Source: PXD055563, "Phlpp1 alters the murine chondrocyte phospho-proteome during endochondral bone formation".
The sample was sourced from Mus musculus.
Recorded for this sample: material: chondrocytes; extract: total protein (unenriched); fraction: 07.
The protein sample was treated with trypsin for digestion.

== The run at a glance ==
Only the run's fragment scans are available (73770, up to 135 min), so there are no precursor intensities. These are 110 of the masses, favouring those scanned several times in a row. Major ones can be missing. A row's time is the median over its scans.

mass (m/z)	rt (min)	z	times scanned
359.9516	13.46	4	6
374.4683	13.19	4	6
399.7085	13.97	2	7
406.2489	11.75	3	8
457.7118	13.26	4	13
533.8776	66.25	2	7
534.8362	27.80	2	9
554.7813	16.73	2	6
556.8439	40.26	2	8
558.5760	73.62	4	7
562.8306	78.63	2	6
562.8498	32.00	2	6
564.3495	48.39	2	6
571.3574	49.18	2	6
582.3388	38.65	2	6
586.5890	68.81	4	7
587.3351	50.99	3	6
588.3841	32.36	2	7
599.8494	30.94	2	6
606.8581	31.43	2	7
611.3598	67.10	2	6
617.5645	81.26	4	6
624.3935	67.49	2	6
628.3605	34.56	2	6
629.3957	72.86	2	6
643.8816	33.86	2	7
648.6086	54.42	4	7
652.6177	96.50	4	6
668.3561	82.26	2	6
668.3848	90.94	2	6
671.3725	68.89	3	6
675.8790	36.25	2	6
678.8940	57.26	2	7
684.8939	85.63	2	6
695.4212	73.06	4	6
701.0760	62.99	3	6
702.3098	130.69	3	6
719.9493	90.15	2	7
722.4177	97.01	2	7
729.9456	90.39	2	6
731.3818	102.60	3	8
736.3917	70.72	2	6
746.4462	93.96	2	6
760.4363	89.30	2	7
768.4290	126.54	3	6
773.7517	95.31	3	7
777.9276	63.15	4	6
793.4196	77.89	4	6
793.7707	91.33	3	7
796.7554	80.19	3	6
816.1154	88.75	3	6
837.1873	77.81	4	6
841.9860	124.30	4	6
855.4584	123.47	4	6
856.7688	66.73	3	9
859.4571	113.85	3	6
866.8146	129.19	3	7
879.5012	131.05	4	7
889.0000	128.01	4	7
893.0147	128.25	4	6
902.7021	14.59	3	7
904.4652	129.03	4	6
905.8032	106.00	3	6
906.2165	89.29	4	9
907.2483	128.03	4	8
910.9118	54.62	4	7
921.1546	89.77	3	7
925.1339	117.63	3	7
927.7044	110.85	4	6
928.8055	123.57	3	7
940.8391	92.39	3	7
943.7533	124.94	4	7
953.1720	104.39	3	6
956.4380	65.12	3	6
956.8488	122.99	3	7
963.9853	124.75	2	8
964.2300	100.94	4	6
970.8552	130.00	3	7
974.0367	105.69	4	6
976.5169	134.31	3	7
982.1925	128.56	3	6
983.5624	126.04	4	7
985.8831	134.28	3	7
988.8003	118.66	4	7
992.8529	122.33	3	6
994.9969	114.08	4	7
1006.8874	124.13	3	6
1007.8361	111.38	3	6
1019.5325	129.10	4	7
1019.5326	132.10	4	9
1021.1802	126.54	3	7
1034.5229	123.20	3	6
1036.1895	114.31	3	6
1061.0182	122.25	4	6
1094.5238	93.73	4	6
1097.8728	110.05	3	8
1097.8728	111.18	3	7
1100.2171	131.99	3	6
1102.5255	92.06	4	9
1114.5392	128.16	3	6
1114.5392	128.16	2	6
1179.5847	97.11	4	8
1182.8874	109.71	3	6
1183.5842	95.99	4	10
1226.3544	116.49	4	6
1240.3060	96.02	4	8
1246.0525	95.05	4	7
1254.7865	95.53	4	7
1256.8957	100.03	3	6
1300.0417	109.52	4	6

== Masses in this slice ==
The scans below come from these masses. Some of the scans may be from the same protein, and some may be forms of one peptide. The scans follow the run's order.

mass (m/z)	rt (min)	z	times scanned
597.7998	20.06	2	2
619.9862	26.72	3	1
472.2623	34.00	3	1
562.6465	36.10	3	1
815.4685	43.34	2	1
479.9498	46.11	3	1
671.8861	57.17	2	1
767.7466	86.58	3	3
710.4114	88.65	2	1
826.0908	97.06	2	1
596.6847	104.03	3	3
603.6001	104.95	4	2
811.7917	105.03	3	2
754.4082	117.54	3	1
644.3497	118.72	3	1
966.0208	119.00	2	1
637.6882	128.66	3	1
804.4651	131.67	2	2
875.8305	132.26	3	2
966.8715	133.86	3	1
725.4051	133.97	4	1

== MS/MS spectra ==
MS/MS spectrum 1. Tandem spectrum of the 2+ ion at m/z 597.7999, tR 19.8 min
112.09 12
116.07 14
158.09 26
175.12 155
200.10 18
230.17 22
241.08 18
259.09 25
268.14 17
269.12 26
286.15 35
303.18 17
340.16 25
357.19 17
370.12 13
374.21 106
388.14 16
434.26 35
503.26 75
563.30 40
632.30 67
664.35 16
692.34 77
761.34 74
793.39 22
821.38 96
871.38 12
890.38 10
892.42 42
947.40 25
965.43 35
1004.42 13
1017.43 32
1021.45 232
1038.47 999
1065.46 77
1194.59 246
Best hit: (+304.21)-EEEEAQR
Estimated probability: 99%
From: GRB10-interacting GYF protein 2 (Gigyf2, Q6Y7W8)
Peak annotations: 1194.59 = precursor, 175.12 = y1, 374.21 = y3, 821.38 = b4, 692.34 = b3, 503.26 = y4, 761.34 = y6, 632.30 = y5, 892.42 = b5, 563.30 = b2, 286.15 = y2-NH3, 434.26 = b1, 158.09 = y1-NH3, 793.39 = a4, 357.19 = y3-NH3, 303.18 = y2, 664.35 = a3, 388.14 = internal EEE, 370.12 = internal EEE-H2O, 112.09 = imm(R-NH3)

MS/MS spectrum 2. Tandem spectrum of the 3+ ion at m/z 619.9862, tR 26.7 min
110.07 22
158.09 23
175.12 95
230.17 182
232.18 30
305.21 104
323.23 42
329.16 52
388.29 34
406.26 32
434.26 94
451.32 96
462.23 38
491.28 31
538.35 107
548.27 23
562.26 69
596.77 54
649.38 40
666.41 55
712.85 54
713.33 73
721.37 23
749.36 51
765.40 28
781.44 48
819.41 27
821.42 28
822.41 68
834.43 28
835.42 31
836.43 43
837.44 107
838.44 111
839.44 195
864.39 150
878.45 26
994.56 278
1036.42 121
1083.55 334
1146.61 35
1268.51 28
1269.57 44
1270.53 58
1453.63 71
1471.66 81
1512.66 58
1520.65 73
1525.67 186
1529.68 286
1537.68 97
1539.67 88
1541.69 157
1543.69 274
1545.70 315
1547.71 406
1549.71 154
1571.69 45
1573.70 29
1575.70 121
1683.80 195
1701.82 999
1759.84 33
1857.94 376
Best hit: (+304.21)-EGEEDGRDQSK(+304.21)
Estimated probability: 99%
From: Metastasis-associated protein MTA1 (Mta1, Q8K4B0)
Peak annotations: 1857.94 = precursor, 994.56 = y6, 864.39 = b5, 538.35 = y2, 305.21 = intact tag, 451.32 = y1, 434.26 = b1, 666.41 = y3, 712.85 = y10(2+), 596.77 = b8(2+), 749.36 = b4, 781.44 = y4, 649.38 = y3-NH3, 406.26 = a1, 491.28 = b2, 721.37 = a4

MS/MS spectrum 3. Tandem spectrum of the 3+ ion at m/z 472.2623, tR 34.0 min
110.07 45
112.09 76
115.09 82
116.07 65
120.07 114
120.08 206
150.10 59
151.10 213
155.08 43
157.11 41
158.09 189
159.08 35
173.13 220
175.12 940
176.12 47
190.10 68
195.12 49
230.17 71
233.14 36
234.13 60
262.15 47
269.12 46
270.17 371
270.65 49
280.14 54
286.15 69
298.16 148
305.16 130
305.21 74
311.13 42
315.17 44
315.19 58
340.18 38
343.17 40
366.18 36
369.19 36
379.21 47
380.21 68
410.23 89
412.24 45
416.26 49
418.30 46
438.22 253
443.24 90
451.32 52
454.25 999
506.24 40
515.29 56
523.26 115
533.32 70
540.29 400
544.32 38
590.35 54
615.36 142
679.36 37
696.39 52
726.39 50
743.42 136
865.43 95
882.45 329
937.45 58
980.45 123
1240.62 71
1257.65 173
Best hit: (+304.21)-LDGERPGPNR
Estimated probability: 99%
From: Metastasis-associated protein MTA1 (Mta1, Q8K4B0)
Peak annotations: 175.12 = y1, 540.29 = y5, 882.45 = y8, 158.09 = y1-NH3, 980.45 = y9-NH3, 523.26 = y5-NH3, 865.43 = y8-NH3, 443.24 = y4, 112.09 = imm(R-NH3), 305.21 = intact tag, 533.32 = b2, 515.29 = b7(2+), 590.35 = b3, 696.39 = y6, 270.65 = y5(2+), 418.30 = b1, 269.12 = internal GPN, 157.11 = y1-H2O, 343.17 = internal GER, 340.18 = y6-NH3(2+), 679.36 = y6-NH3, 366.18 = internal PGPN, 369.19 = y3-NH3

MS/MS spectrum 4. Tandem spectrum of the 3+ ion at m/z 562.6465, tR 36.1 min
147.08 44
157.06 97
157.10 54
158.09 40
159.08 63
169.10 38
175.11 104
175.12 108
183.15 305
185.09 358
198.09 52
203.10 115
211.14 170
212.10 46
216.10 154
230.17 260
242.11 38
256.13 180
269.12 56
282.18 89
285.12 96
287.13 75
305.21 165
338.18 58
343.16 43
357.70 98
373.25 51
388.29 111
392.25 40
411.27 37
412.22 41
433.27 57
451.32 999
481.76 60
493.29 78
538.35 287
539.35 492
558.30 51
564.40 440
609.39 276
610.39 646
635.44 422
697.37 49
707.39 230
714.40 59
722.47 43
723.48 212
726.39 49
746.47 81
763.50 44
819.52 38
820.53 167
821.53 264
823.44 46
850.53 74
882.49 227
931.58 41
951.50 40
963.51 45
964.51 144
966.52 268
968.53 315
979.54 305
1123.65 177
Best hit: (+304.21)-STVDPPAPSAGR(+14.02)GR
Estimated probability: 35%
From: T-complex protein 1 subunit eta (Cct7, P80313), if the peptide is right
Peak annotations: 979.54 = y10, 707.39 = b4, 882.49 = y9, 305.21 = intact tag, 175.12 = y1, 357.70 = y7(2+), 493.29 = b2, 481.76 = y10-NH3(2+), 714.40 = y7, 697.37 = y7-NH3, 392.25 = b1, 158.09 = y1-NH3

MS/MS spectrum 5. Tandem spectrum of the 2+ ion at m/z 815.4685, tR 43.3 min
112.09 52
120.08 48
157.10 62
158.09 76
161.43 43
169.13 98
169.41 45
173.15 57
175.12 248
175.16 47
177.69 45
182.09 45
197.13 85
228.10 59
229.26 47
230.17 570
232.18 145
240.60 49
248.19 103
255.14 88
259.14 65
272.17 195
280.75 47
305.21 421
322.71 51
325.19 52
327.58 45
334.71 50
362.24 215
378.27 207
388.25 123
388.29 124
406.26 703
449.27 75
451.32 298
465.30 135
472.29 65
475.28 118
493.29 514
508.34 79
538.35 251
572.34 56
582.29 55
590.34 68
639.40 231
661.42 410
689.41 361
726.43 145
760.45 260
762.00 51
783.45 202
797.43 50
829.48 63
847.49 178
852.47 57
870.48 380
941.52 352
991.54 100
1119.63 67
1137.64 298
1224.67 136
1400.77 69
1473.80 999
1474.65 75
Best hit: (+304.21)-TSPVASGSTSK(+304.21)
Estimated probability: 99%
From: Centrosomal protein of 170 kDa (Cep170, Q6A065)
Peak annotations: 406.26 = b1, 493.29 = b2, 305.21 = intact tag, 661.42 = a4, 870.48 = y6, 689.41 = b4, 941.52 = y7, 1137.64 = y9, 451.32 = y1, 760.45 = b5, 538.35 = y2, 639.40 = y3, 378.27 = a1, 783.45 = y5, 847.49 = b6, 726.43 = y4, 1224.67 = y10, 465.30 = a2, 475.28 = b2-H2O, 991.54 = b8, 169.13 = internal PV-CO, 197.13 = internal PV, 590.34 = b3, 1119.63 = y9-H2O, 829.48 = b6-H2O, 852.47 = y6-H2O, 572.34 = b3-H2O

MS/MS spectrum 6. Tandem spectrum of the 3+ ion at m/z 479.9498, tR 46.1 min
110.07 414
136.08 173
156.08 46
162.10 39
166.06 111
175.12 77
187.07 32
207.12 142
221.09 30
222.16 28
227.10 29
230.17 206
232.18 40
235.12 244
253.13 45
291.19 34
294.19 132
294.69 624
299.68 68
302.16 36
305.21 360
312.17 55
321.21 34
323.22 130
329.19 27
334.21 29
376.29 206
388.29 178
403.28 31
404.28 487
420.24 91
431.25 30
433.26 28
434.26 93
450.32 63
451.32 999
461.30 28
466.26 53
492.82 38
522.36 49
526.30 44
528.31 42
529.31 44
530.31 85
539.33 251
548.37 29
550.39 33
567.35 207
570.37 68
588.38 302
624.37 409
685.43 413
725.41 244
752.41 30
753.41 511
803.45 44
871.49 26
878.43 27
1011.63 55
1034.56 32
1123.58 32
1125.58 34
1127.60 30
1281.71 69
Best hit: (+304.21)-VYGEPHK(+304.21)
Estimated probability: 99%
From: Protein transport protein Sec24A (Sec24a, Q3U2P1)
Peak annotations: 451.32 = y1, 294.69 = y2(2+), 753.41 = b4, 404.28 = b1, 110.07 = imm(H), 685.43 = y3, 624.37 = b3, 305.21 = intact tag, 588.38 = y2, 235.12 = internal PH, 725.41 = a4, 567.35 = b2, 376.29 = a1, 136.08 = imm(Y), 207.12 = internal PH-CO, 570.37 = y2-H2O, 1034.56 = y6, 187.07 = internal GE, 221.09 = internal YG, 227.10 = internal EP, 871.49 = y5

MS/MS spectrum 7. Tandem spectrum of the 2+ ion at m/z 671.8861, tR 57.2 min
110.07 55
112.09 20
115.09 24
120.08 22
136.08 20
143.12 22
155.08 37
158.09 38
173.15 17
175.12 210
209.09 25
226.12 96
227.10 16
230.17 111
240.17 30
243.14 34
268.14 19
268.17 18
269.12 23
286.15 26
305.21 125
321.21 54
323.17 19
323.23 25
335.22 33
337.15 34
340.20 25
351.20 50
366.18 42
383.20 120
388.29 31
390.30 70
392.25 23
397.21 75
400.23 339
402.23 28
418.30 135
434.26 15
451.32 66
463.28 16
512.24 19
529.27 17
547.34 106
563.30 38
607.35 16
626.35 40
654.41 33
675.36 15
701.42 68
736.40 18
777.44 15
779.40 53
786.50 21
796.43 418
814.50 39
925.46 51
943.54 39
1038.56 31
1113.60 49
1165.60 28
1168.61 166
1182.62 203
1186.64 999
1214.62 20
Best hit: (+304.21)-IEPGIEPQR
Estimated probability: 99%
From: Krueppel-like factor 3 (Klf3, Q60980)
Peak annotations: 796.43 = y7, 400.23 = y3, 175.12 = y1, 418.30 = b1, 305.21 = intact tag, 383.20 = y3-NH3, 547.34 = b2, 397.21 = internal EPGI, 390.30 = a1, 701.42 = b4, 779.40 = y7-NH3, 814.50 = b5, 943.54 = b6, 158.09 = y1-NH3, 286.15 = y2-NH3, 786.50 = a5, 112.09 = imm(R-NH3), 512.24 = y4-NH3, 268.17 = internal PGI, 529.27 = y4

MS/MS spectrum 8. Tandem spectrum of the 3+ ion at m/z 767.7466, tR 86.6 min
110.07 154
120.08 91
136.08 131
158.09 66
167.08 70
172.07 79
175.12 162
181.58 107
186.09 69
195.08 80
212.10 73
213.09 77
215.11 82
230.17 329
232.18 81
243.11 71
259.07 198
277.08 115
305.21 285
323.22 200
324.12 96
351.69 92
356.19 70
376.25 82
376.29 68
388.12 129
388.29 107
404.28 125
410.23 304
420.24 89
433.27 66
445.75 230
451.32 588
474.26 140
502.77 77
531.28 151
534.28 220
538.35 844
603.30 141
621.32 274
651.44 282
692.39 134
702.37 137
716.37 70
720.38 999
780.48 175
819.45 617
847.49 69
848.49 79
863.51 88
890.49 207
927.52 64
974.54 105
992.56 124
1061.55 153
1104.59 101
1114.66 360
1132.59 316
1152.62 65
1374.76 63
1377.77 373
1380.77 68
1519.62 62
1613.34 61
Best hit: (+304.21)-NDSVVAGGGAIEM(+15.99)ELSK(+304.21)
Estimated probability: 99%
From: T-complex protein 1 subunit eta (Cct7, P80313)
Peak annotations: 720.38 = b4, 538.35 = y2, 819.45 = b5, 451.32 = y1, 1132.59 = b10, 305.21 = intact tag, 651.44 = y3, 621.32 = b3, 534.28 = b2, 890.49 = b6, 259.07 = internal EM(+15.99)-H2O, 780.48 = y4, 1061.55 = b9, 603.30 = b3-H2O, 702.37 = b4-H2O, 692.39 = a4, 992.56 = y6-CH4SO, 277.08 = internal EM(+15.99), 1104.59 = a10, 863.51 = y5-CH4SO, 172.07 = internal GGG, 243.11 = internal AGGG, 186.09 = internal AGG, 1152.62 = y7-NH3, 927.52 = y5

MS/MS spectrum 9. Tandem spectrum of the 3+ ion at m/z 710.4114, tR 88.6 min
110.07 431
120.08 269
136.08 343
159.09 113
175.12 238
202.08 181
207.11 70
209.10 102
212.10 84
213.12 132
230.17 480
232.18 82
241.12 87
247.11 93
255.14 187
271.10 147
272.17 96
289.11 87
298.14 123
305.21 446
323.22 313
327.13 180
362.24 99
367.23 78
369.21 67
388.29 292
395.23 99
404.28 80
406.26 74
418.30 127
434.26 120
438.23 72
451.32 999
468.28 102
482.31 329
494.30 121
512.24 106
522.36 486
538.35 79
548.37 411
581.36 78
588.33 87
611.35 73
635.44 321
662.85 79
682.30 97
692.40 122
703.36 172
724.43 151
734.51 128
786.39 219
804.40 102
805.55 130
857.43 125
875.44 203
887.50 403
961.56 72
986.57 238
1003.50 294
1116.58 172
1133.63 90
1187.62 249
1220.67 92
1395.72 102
Best hit: (+304.21)-GPEDTAQLAHAVLAK(+304.21)
Estimated probability: 99%
From: Syntaxin-binding protein 2 (Stxbp2, Q64324)
Peak annotations: 451.32 = y1, 522.36 = y2, 305.21 = intact tag, 110.07 = imm(H), 635.44 = y3, 1003.50 = b7, 1187.62 = b9, 786.39 = b5-H2O, 875.44 = b6, 703.36 = b4, 1116.58 = b8, 805.55 = y5, 734.51 = y4, 857.43 = b6-H2O, 804.40 = b5, 1395.72 = b11, 362.24 = b1, 588.33 = b3, 662.85 = b10(2+)

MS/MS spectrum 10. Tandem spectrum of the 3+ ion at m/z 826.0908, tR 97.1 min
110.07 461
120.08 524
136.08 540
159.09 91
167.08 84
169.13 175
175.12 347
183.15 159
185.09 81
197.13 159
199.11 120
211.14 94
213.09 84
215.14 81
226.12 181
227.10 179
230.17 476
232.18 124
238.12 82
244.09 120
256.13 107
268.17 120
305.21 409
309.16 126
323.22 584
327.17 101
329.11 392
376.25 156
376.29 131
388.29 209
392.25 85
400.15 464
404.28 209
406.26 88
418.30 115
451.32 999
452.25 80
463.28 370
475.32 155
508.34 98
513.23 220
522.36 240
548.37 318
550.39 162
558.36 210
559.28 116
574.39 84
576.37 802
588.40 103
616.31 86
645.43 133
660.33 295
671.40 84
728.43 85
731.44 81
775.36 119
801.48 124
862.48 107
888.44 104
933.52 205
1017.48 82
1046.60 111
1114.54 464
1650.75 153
Best hit: (+304.21)-ASIPQTMTDLPELDTPESAR
Estimated probability: 99%
From: Protein transport protein Sec24A (Sec24a, Q3U2P1)
Peak annotations: 576.37 = b3, 1114.54 = y10, 305.21 = intact tag, 463.28 = b2, 175.12 = y1, 548.37 = a3, 660.33 = y6, 558.36 = b3-H2O, 376.25 = b1, 309.16 = internal PQT-H2O, 801.48 = b5, 775.36 = y7, 559.28 = y5, 888.44 = y8, 327.17 = internal PQT, 1017.48 = y9

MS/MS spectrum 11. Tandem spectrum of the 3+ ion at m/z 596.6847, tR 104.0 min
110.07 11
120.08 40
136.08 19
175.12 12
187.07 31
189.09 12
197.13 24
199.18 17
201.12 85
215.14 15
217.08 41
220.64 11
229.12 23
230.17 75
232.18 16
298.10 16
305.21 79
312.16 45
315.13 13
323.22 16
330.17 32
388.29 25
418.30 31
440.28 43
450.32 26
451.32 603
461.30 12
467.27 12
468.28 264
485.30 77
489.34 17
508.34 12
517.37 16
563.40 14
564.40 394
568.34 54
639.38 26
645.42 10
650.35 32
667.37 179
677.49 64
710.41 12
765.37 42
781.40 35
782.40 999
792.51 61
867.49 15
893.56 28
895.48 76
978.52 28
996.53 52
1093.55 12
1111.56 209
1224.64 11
Best hit: (+304.21)-YQADITDLLK(+304.21)
Estimated probability: 99%
From: Metastasis-associated protein MTA1 (Mta1, Q8K4B0)
Peak annotations: 782.40 = b4, 451.32 = y1, 564.40 = y2, 468.28 = b1, 1111.56 = b7, 667.37 = b3, 201.12 = internal DI-CO, 305.21 = intact tag, 895.48 = b5, 677.49 = y3, 792.51 = y4, 568.34 = a2, 996.53 = b6, 312.16 = internal DIT-H2O, 440.28 = a1, 765.37 = b4-NH3, 217.08 = internal TD, 330.17 = internal DIT, 650.35 = b3-NH3, 187.07 = internal AD, 978.52 = b6-H2O, 893.56 = y5, 639.38 = a3, 197.13 = internal IT-H2O, 229.12 = internal DI, 136.08 = imm(Y), 215.14 = internal IT, 867.49 = a5, 315.13 = internal QAD, 1093.55 = b7-H2O, 189.09 = internal TD-CO, 1224.64 = b8

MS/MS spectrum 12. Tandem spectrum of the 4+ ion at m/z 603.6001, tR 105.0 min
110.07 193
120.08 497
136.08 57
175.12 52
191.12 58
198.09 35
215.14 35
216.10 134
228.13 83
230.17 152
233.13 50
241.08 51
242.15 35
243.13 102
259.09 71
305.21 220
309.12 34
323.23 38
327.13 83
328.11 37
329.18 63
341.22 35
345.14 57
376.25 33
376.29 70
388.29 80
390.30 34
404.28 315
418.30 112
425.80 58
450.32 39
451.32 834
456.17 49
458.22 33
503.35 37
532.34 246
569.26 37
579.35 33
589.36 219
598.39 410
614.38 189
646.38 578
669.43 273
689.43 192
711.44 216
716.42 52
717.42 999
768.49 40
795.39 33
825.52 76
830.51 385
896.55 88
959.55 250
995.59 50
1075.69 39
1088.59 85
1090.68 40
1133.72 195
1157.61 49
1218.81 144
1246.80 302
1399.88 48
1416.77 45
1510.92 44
Best hit: (+304.21)-VQGGALEESQLVAGVAFK(+304.21)
Estimated probability: 99%
From: T-complex protein 1 subunit eta (Cct7, P80313)
Peak annotations: 717.42 = b5, 451.32 = y1, 646.38 = b4, 120.08 = imm(F), 598.39 = y2, 830.51 = b6, 404.28 = b1, 669.43 = y3, 959.55 = b7, 532.34 = b2, 305.21 = intact tag, 589.36 = b3, 689.43 = a5, 216.10 = internal SQ, 243.13 = internal LE, 896.55 = y6, 1088.59 = b8, 327.13 = internal ESQ-H2O, 228.13 = internal VAG, 825.52 = y5, 259.09 = internal EE, 376.29 = a1, 329.18 = internal SQL, 345.14 = internal ESQ, 241.08 = internal EE-H2O, 1157.61 = b9-H2O, 1416.77 = b11, 768.49 = y4, 198.09 = internal SQ-H2O, 242.15 = internal QL, 215.14 = internal LE-CO, 341.22 = internal QLV, 458.22 = internal ESQL

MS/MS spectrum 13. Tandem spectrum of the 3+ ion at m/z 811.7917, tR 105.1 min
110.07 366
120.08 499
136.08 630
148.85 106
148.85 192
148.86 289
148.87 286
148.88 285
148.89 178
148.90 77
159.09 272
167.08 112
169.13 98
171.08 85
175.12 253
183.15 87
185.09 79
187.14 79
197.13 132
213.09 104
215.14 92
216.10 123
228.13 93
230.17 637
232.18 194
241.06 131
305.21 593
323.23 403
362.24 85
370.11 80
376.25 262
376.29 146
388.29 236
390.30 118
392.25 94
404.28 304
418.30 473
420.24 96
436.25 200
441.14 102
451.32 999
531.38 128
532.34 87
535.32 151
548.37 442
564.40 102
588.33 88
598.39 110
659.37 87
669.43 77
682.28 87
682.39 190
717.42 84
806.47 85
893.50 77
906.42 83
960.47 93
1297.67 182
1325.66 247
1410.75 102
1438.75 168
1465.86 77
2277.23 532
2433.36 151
Best hit: (+304.21)-VQGGALEESQLVAGVAFK(+304.21) + a sodium ion in place of a proton (+21.982 Da) (site open)
Estimated probability: 40%
From: T-complex protein 1 subunit eta (Cct7, P80313), if the peptide is right
Peak annotations: 451.32 = y1, 305.21 = intact tag, 120.08 = imm(F), 404.28 = b1, 1325.66 = b10, 1297.67 = a10, 1438.75 = b11, 2433.36 = precursor, 376.29 = a1, 598.39 = y2, 1410.75 = a11, 228.13 = internal VAG, 532.34 = b2, 717.42 = b5, 669.43 = y3

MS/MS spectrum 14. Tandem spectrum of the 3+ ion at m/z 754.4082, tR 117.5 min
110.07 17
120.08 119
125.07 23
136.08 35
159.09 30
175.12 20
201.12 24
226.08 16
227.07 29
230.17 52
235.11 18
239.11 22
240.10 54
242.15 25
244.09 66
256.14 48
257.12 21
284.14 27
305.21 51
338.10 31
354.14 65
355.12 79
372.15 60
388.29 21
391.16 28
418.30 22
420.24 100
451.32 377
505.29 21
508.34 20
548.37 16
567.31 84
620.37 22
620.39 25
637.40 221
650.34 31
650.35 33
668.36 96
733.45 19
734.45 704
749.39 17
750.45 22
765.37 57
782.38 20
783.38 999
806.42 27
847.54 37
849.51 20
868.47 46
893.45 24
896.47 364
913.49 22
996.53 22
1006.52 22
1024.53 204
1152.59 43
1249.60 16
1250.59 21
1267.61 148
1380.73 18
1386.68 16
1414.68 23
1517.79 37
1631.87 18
Best hit: (+304.21)-DFTDIQQDFLPWK(+304.21)
Estimated probability: 99%
From: Metastasis-associated protein MTA1 (Mta1, Q8K4B0)
Peak annotations: 783.38 = b4, 734.45 = y3, 451.32 = y1, 896.47 = b5, 637.40 = y2, 1024.53 = b6, 1267.61 = b8, 120.08 = imm(F), 420.24 = b1, 668.36 = b3, 567.31 = b2, 244.09 = internal QD, 372.15 = internal QQD, 765.37 = b4-H2O, 305.21 = intact tag, 256.14 = internal PW-CO, 868.47 = a5, 1152.59 = b7, 847.54 = y4, 650.35 = b3-H2O, 159.09 = imm(W), 391.16 = internal QDF, 284.14 = internal PW, 242.15 = internal IQ, 1414.68 = b9, 1006.52 = b6-H2O, 996.53 = a6, 620.37 = y2-NH3, 1250.59 = b8-NH3, 257.12 = internal QQ, 1386.68 = a9, 1249.60 = b8-H2O

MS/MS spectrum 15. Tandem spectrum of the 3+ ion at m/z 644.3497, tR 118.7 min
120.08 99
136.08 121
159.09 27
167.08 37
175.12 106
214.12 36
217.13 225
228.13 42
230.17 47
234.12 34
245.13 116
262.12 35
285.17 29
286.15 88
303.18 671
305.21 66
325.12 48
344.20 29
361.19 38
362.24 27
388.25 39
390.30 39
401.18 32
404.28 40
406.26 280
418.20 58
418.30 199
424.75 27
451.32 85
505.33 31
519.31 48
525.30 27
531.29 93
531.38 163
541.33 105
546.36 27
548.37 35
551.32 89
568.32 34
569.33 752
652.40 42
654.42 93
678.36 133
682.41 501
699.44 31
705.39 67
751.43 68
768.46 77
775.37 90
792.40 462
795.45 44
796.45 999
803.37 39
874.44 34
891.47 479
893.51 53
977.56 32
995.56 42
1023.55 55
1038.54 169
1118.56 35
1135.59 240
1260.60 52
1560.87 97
Best hit: (+304.21)-TYINPFVNFLDQR
Estimated probability: 99%
From: Protein transport protein Sec24A (Sec24a, Q3U2P1)
Peak annotations: 796.45 = b4, 569.33 = b2, 303.18 = y2, 682.41 = b3, 891.47 = y7, 792.40 = y6, 406.26 = b1, 1135.59 = y9, 217.13 = internal PF-CO, 1038.54 = y8, 678.36 = y5, 136.08 = imm(Y), 245.13 = internal PF, 175.12 = y1, 541.33 = a2, 120.08 = imm(F), 531.29 = y4, 654.42 = a3, 775.37 = y6-NH3, 551.32 = b2-H2O, 286.15 = y2-NH3, 768.46 = a4, 305.21 = intact tag, 418.20 = y3, 1023.55 = b6-NH3, 893.51 = b5, 228.13 = internal IN, 361.19 = internal FVN, 214.12 = internal VN, 1118.56 = y9-NH3, 262.12 = internal NF, 234.12 = internal NF-CO, 874.44 = y7-NH3, 401.18 = y3-NH3, 285.17 = y2-H2O, 344.20 = internal PFV

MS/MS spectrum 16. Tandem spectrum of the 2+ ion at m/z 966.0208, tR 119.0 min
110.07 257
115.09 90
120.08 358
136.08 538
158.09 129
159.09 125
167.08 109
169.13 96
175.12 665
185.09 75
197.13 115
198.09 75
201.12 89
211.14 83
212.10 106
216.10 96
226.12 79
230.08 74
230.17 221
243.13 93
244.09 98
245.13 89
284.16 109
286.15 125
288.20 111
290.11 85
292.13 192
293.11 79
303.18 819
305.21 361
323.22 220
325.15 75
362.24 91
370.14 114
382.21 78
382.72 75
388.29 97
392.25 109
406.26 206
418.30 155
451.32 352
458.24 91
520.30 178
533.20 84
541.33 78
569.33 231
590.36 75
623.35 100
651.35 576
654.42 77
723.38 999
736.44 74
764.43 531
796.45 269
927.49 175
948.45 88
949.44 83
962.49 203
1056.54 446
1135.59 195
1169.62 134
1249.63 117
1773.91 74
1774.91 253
Same neutral mass as scan 15, in a different charge state and at about the same time. Recurring here: scan 15's b1, b2, b4, y1, y2 and y9.
Best hit: (+304.21)-TYINPFVNFLDQR
Estimated probability: 99%
From: Protein transport protein Sec24A (Sec24a, Q3U2P1)
Peak annotations: 303.18 = y2, 175.12 = y1, 136.08 = imm(Y), 305.21 = intact tag, 120.08 = imm(F), 796.45 = b4, 569.33 = b2, 406.26 = b1, 1135.59 = y9, 158.09 = y1-NH3, 286.15 = y2-NH3, 1249.63 = y10, 458.24 = internal NPFV, 541.33 = a2, 654.42 = a3

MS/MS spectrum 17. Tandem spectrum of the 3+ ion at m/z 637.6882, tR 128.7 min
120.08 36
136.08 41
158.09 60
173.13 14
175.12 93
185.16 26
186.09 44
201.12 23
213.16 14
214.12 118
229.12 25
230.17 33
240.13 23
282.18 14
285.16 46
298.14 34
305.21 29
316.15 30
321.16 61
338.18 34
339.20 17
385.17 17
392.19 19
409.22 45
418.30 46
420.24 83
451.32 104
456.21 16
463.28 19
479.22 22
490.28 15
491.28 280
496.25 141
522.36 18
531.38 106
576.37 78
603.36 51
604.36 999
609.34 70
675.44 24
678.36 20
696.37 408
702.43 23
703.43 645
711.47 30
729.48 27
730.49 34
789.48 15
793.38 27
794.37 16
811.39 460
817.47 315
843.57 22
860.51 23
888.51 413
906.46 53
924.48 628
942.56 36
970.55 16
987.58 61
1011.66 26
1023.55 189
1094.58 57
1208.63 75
Best hit: (+304.21)-DALVNAVIDSLSAYR
Estimated probability: 99%
From: Protein transport protein Sec24A (Sec24a, Q3U2P1)
Peak annotations: 604.36 = b3, 703.43 = b4, 924.48 = y8, 811.39 = y7, 888.51 = b6, 696.37 = y6, 817.47 = b5, 491.28 = b2, 1023.55 = y9, 496.25 = y4, 214.12 = internal VN, 175.12 = y1, 420.24 = b1, 576.37 = a3, 1208.63 = y11, 609.34 = y5, 321.16 = y2-NH3, 987.58 = b7, 158.09 = y1-NH3, 1094.58 = y10, 906.46 = y8-H2O, 285.16 = internal VNA, 409.22 = y3, 186.09 = internal NA, 136.08 = imm(Y), 338.18 = y2, 298.14 = internal IDS-H2O, 316.15 = internal IDS, 305.21 = intact tag, 793.38 = y7-H2O, 185.16 = internal LV-CO, 229.12 = internal ID, 675.44 = a4, 860.51 = a6, 201.12 = internal SL, 479.22 = y4-NH3, 678.36 = y6-H2O, 392.19 = y3-NH3, 463.28 = a2, 794.37 = y7-NH3, 970.55 = b7-NH3, 789.48 = a5, 173.13 = internal SL-CO, 213.16 = internal LV

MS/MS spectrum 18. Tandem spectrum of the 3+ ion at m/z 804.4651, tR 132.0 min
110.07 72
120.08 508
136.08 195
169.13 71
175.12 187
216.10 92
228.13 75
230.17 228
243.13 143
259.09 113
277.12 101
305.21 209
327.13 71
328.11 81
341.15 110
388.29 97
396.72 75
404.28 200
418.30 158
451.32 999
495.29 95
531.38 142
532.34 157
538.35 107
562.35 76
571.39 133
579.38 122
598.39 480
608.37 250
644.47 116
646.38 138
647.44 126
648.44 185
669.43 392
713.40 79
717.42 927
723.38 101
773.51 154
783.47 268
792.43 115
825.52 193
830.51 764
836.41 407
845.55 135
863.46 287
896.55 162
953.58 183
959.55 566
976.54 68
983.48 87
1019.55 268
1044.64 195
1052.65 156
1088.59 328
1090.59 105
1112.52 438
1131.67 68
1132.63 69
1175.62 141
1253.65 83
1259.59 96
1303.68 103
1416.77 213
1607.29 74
The same neutral mass as scan 12, at another charge, but 27 min later. Shared peaks include scan 12's b7, b8, b11, y1, y2, y3, y5 and y6.
Best hit: (+304.21)-VQGGALEESQLVAGVAFK(+304.21)
Estimated probability: 99%
From: T-complex protein 1 subunit eta (Cct7, P80313)
Peak annotations: 451.32 = y1, 717.42 = b5, 830.51 = b6, 959.55 = b7, 120.08 = imm(F), 598.39 = y2, 669.43 = y3, 1088.59 = b8, 1416.77 = b11, 305.21 = intact tag, 404.28 = b1, 825.52 = y5, 896.55 = y6, 532.34 = b2, 243.13 = internal LE, 1175.62 = b9, 646.38 = b4, 259.09 = internal EE, 1303.68 = b10, 216.10 = internal SQ, 228.13 = internal VAG

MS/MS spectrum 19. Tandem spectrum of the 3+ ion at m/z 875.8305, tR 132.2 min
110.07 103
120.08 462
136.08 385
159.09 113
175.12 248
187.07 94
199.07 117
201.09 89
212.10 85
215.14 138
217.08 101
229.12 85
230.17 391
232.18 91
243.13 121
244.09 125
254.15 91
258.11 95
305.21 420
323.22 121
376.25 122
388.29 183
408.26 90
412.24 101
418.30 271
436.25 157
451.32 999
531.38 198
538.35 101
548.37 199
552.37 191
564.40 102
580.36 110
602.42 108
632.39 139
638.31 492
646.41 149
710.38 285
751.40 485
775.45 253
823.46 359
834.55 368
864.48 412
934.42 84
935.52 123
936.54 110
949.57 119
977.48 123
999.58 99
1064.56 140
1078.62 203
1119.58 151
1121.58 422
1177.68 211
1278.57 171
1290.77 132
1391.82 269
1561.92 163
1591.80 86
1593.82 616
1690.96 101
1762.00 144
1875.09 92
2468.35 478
Best hit: (+304.21)-MSDILAEGITIVEDINK(+304.21)R
Estimated probability: 99%
From: Syntaxin-binding protein 2 (Stxbp2, Q64324)
Peak annotations: 638.31 = b3, 751.40 = b4, 1121.58 = b8, 305.21 = intact tag, 864.48 = b5, 834.55 = y4, 1391.82 = y9, 175.12 = y1, 1177.68 = y7, 1078.62 = y6, 1561.92 = y11, 436.25 = b1, 1762.00 = y13, 1064.56 = b7, 1290.77 = y8, 935.52 = b6, 949.57 = y5, 1690.96 = y12, 258.11 = internal AEG, 1875.09 = y14, 408.26 = a1

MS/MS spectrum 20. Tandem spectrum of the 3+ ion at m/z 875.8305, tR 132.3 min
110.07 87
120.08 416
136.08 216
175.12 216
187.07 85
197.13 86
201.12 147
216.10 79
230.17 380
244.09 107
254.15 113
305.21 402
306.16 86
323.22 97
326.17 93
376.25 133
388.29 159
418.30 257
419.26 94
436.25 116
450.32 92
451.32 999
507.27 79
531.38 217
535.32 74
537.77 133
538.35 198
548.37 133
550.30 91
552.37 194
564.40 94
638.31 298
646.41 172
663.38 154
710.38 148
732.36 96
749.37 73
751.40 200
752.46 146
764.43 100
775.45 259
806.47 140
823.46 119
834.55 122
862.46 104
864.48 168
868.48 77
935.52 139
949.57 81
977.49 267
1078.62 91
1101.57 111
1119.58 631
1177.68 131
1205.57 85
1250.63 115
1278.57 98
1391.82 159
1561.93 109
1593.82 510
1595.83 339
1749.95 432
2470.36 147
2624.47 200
Same precursor as scan 19 and at about the same time. Recurring here: that scan's b6, y1, y4, y5, y6, y7, y9 and y11.
Best hit: (+304.21)-MSDILAEGITIVEDINK(+304.21)R
Estimated probability: 99%
From: Syntaxin-binding protein 2 (Stxbp2, Q64324)
Peak annotations: 305.21 = intact tag, 638.31 = b3, 175.12 = y1, 751.40 = b4, 864.48 = b5, 1391.82 = y9, 935.52 = b6, 1177.68 = y7, 834.55 = y4, 436.25 = b1, 1561.93 = y11, 1078.62 = y6, 949.57 = y5

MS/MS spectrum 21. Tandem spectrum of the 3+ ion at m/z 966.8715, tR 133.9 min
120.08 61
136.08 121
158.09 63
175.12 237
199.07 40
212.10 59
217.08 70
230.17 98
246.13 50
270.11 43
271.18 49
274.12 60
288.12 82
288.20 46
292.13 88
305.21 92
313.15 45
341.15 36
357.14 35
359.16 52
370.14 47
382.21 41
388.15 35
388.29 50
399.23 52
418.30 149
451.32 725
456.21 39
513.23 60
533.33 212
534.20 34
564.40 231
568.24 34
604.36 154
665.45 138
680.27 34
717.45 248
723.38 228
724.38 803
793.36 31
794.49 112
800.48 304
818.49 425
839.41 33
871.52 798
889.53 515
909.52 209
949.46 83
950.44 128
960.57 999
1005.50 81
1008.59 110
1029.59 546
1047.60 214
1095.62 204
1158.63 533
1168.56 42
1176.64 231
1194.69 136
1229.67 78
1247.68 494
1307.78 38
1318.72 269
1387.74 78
Best hit: (+304.21)-IN(+0.98)ALTAASEAAC(+57.02)LIVSVDETIK(+304.21)
Estimated probability: 99%
From: T-complex protein 1 subunit eta (Cct7, P80313)
Peak annotations: 960.57 = b7, 871.52 = b6-H2O, 451.32 = y1, 1029.59 = b8-H2O, 1158.63 = b9-H2O, 889.53 = b6, 1247.68 = b10, 818.49 = b5, 800.48 = b5-H2O, 1318.72 = b11, 717.45 = b4, 1176.64 = b9, 564.40 = y2, 1047.60 = b8, 533.33 = b2, 909.52 = y5, 1095.62 = y7, 604.36 = b3, 418.30 = b1, 665.45 = y3, 1194.69 = y8, 794.49 = y4, 1008.59 = y6, 305.21 = intact tag, 288.12 = internal ASE, 1229.67 = b10-H2O, 217.08 = internal SE, 274.12 = internal C(+57.02)L, 359.16 = internal AASE, 246.13 = internal C(+57.02)L-CO, 270.11 = internal ASE-H2O, 199.07 = internal SE-H2O, 1307.78 = y9

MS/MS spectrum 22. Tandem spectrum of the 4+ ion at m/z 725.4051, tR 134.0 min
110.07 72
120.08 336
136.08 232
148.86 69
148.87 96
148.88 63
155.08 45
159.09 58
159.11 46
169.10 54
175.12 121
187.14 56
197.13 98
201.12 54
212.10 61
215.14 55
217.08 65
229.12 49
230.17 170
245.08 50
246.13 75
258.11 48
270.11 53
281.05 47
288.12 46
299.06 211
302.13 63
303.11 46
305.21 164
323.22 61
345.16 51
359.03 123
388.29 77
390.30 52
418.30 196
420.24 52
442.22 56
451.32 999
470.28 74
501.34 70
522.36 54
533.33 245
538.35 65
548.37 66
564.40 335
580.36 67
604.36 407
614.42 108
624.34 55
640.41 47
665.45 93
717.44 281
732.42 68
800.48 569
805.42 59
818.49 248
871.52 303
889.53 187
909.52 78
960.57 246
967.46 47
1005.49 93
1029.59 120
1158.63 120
The same neutral mass as scan 21, at another charge and at about the same time. Recurring here: that scan's b4, b5, b6, b7, y1, y2, y3 and y5.
Best hit: (+304.21)-IN(+0.98)ALTAASEAAC(+57.02)LIVSVDETIK(+304.21)
Estimated probability: 99%
From: T-complex protein 1 subunit eta (Cct7, P80313)
Peak annotations: 451.32 = y1, 800.48 = b5-H2O, 604.36 = b3, 564.40 = y2, 871.52 = b6-H2O, 717.44 = b4, 818.49 = b5, 960.57 = b7, 533.33 = b2, 418.30 = b1, 889.53 = b6, 305.21 = intact tag, 1029.59 = b8-H2O, 1158.63 = b9-H2O, 197.13 = internal LT-H2O, 665.45 = y3, 909.52 = y5, 217.08 = internal SE, 187.14 = internal LT-CO, 215.14 = internal LT, 270.11 = internal ASE-H2O, 390.30 = a1, 345.16 = internal AC(+57.02)L, 245.08 = internal DE, 288.12 = internal ASE, 303.11 = internal AAC(+57.02)

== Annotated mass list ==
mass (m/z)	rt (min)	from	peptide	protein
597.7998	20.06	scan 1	(+304.21)-EEEEAQR	Gigyf2
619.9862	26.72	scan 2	(+304.21)-EGEEDGRDQSK(+304.21)	Mta1
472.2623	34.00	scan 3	(+304.21)-LDGERPGPNR	Mta1
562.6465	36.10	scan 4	(+304.21)-STVDPPAPSAGR(+14.02)GR (only a guess)	Cct7, if the peptide is right
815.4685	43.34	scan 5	(+304.21)-TSPVASGSTSK(+304.21)	Cep170
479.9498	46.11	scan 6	(+304.21)-VYGEPHK(+304.21)	Sec24a
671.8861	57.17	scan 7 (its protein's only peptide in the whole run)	(+304.21)-IEPGIEPQR	Klf3 (rests on one peptide)
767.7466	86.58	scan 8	(+304.21)-NDSVVAGGGAIEM(+15.99)ELSK(+304.21)	Cct7
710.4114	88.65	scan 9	(+304.21)-GPEDTAQLAHAVLAK(+304.21)	Stxbp2
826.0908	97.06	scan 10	(+304.21)-ASIPQTMTDLPELDTPESAR	Sec24a
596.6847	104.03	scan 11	(+304.21)-YQADITDLLK(+304.21)	Mta1
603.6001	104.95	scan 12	(+304.21)-VQGGALEESQLVAGVAFK(+304.21)	Cct7
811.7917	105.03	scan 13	(+304.21)-VQGGALEESQLVAGVAFK(+304.21) with a sodium ion in place of a proton (+21.982 Da) (unlocalised) (only a guess)	Cct7, if the peptide is right
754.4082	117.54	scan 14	(+304.21)-DFTDIQQDFLPWK(+304.21)	Mta1
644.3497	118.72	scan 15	(+304.21)-TYINPFVNFLDQR	Sec24a
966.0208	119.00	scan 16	(+304.21)-TYINPFVNFLDQR	Sec24a
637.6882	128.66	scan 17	(+304.21)-DALVNAVIDSLSAYR	Sec24a
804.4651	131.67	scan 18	(+304.21)-VQGGALEESQLVAGVAFK(+304.21)	Cct7
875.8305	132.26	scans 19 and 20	(+304.21)-MSDILAEGITIVEDINK(+304.21)R	Stxbp2
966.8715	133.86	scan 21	(+304.21)-IN(+0.98)ALTAASEAAC(+57.02)LIVSVDETIK(+304.21)	Cct7
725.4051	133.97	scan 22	(+304.21)-IN(+0.98)ALTAASEAAC(+57.02)LIVSVDETIK(+304.21)	Cct7

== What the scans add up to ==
- Scans 2, 3, 11 and 14: 4 peptides of Metastasis-associated protein MTA1 (Mta1, Q8K4B0). These scans cover residues 173-193, 306-318 and 436-445 of its 715 residues.
- Scans 6, 10, 15, 16 and 17: 4 peptides of Protein transport protein Sec24A (Sec24a, Q3U2P1). These scans cover residues 433-445, 470-476, 862-876 and 1012-1031 of its 1090 residues.
- Scans 8, 12, 18, 21 and 22: 3 peptides of T-complex protein 1 subunit eta (Cct7, P80313). These scans cover residues 200-217, 402-418 and 500-521 of its 544 residues. Scans 4 and 13 may belong here too.
- Scans 9, 19 and 20: 2 peptides of Syntaxin-binding protein 2 (Stxbp2, Q64324). These scans cover residues 47-64 and 194-208 of its 593 residues.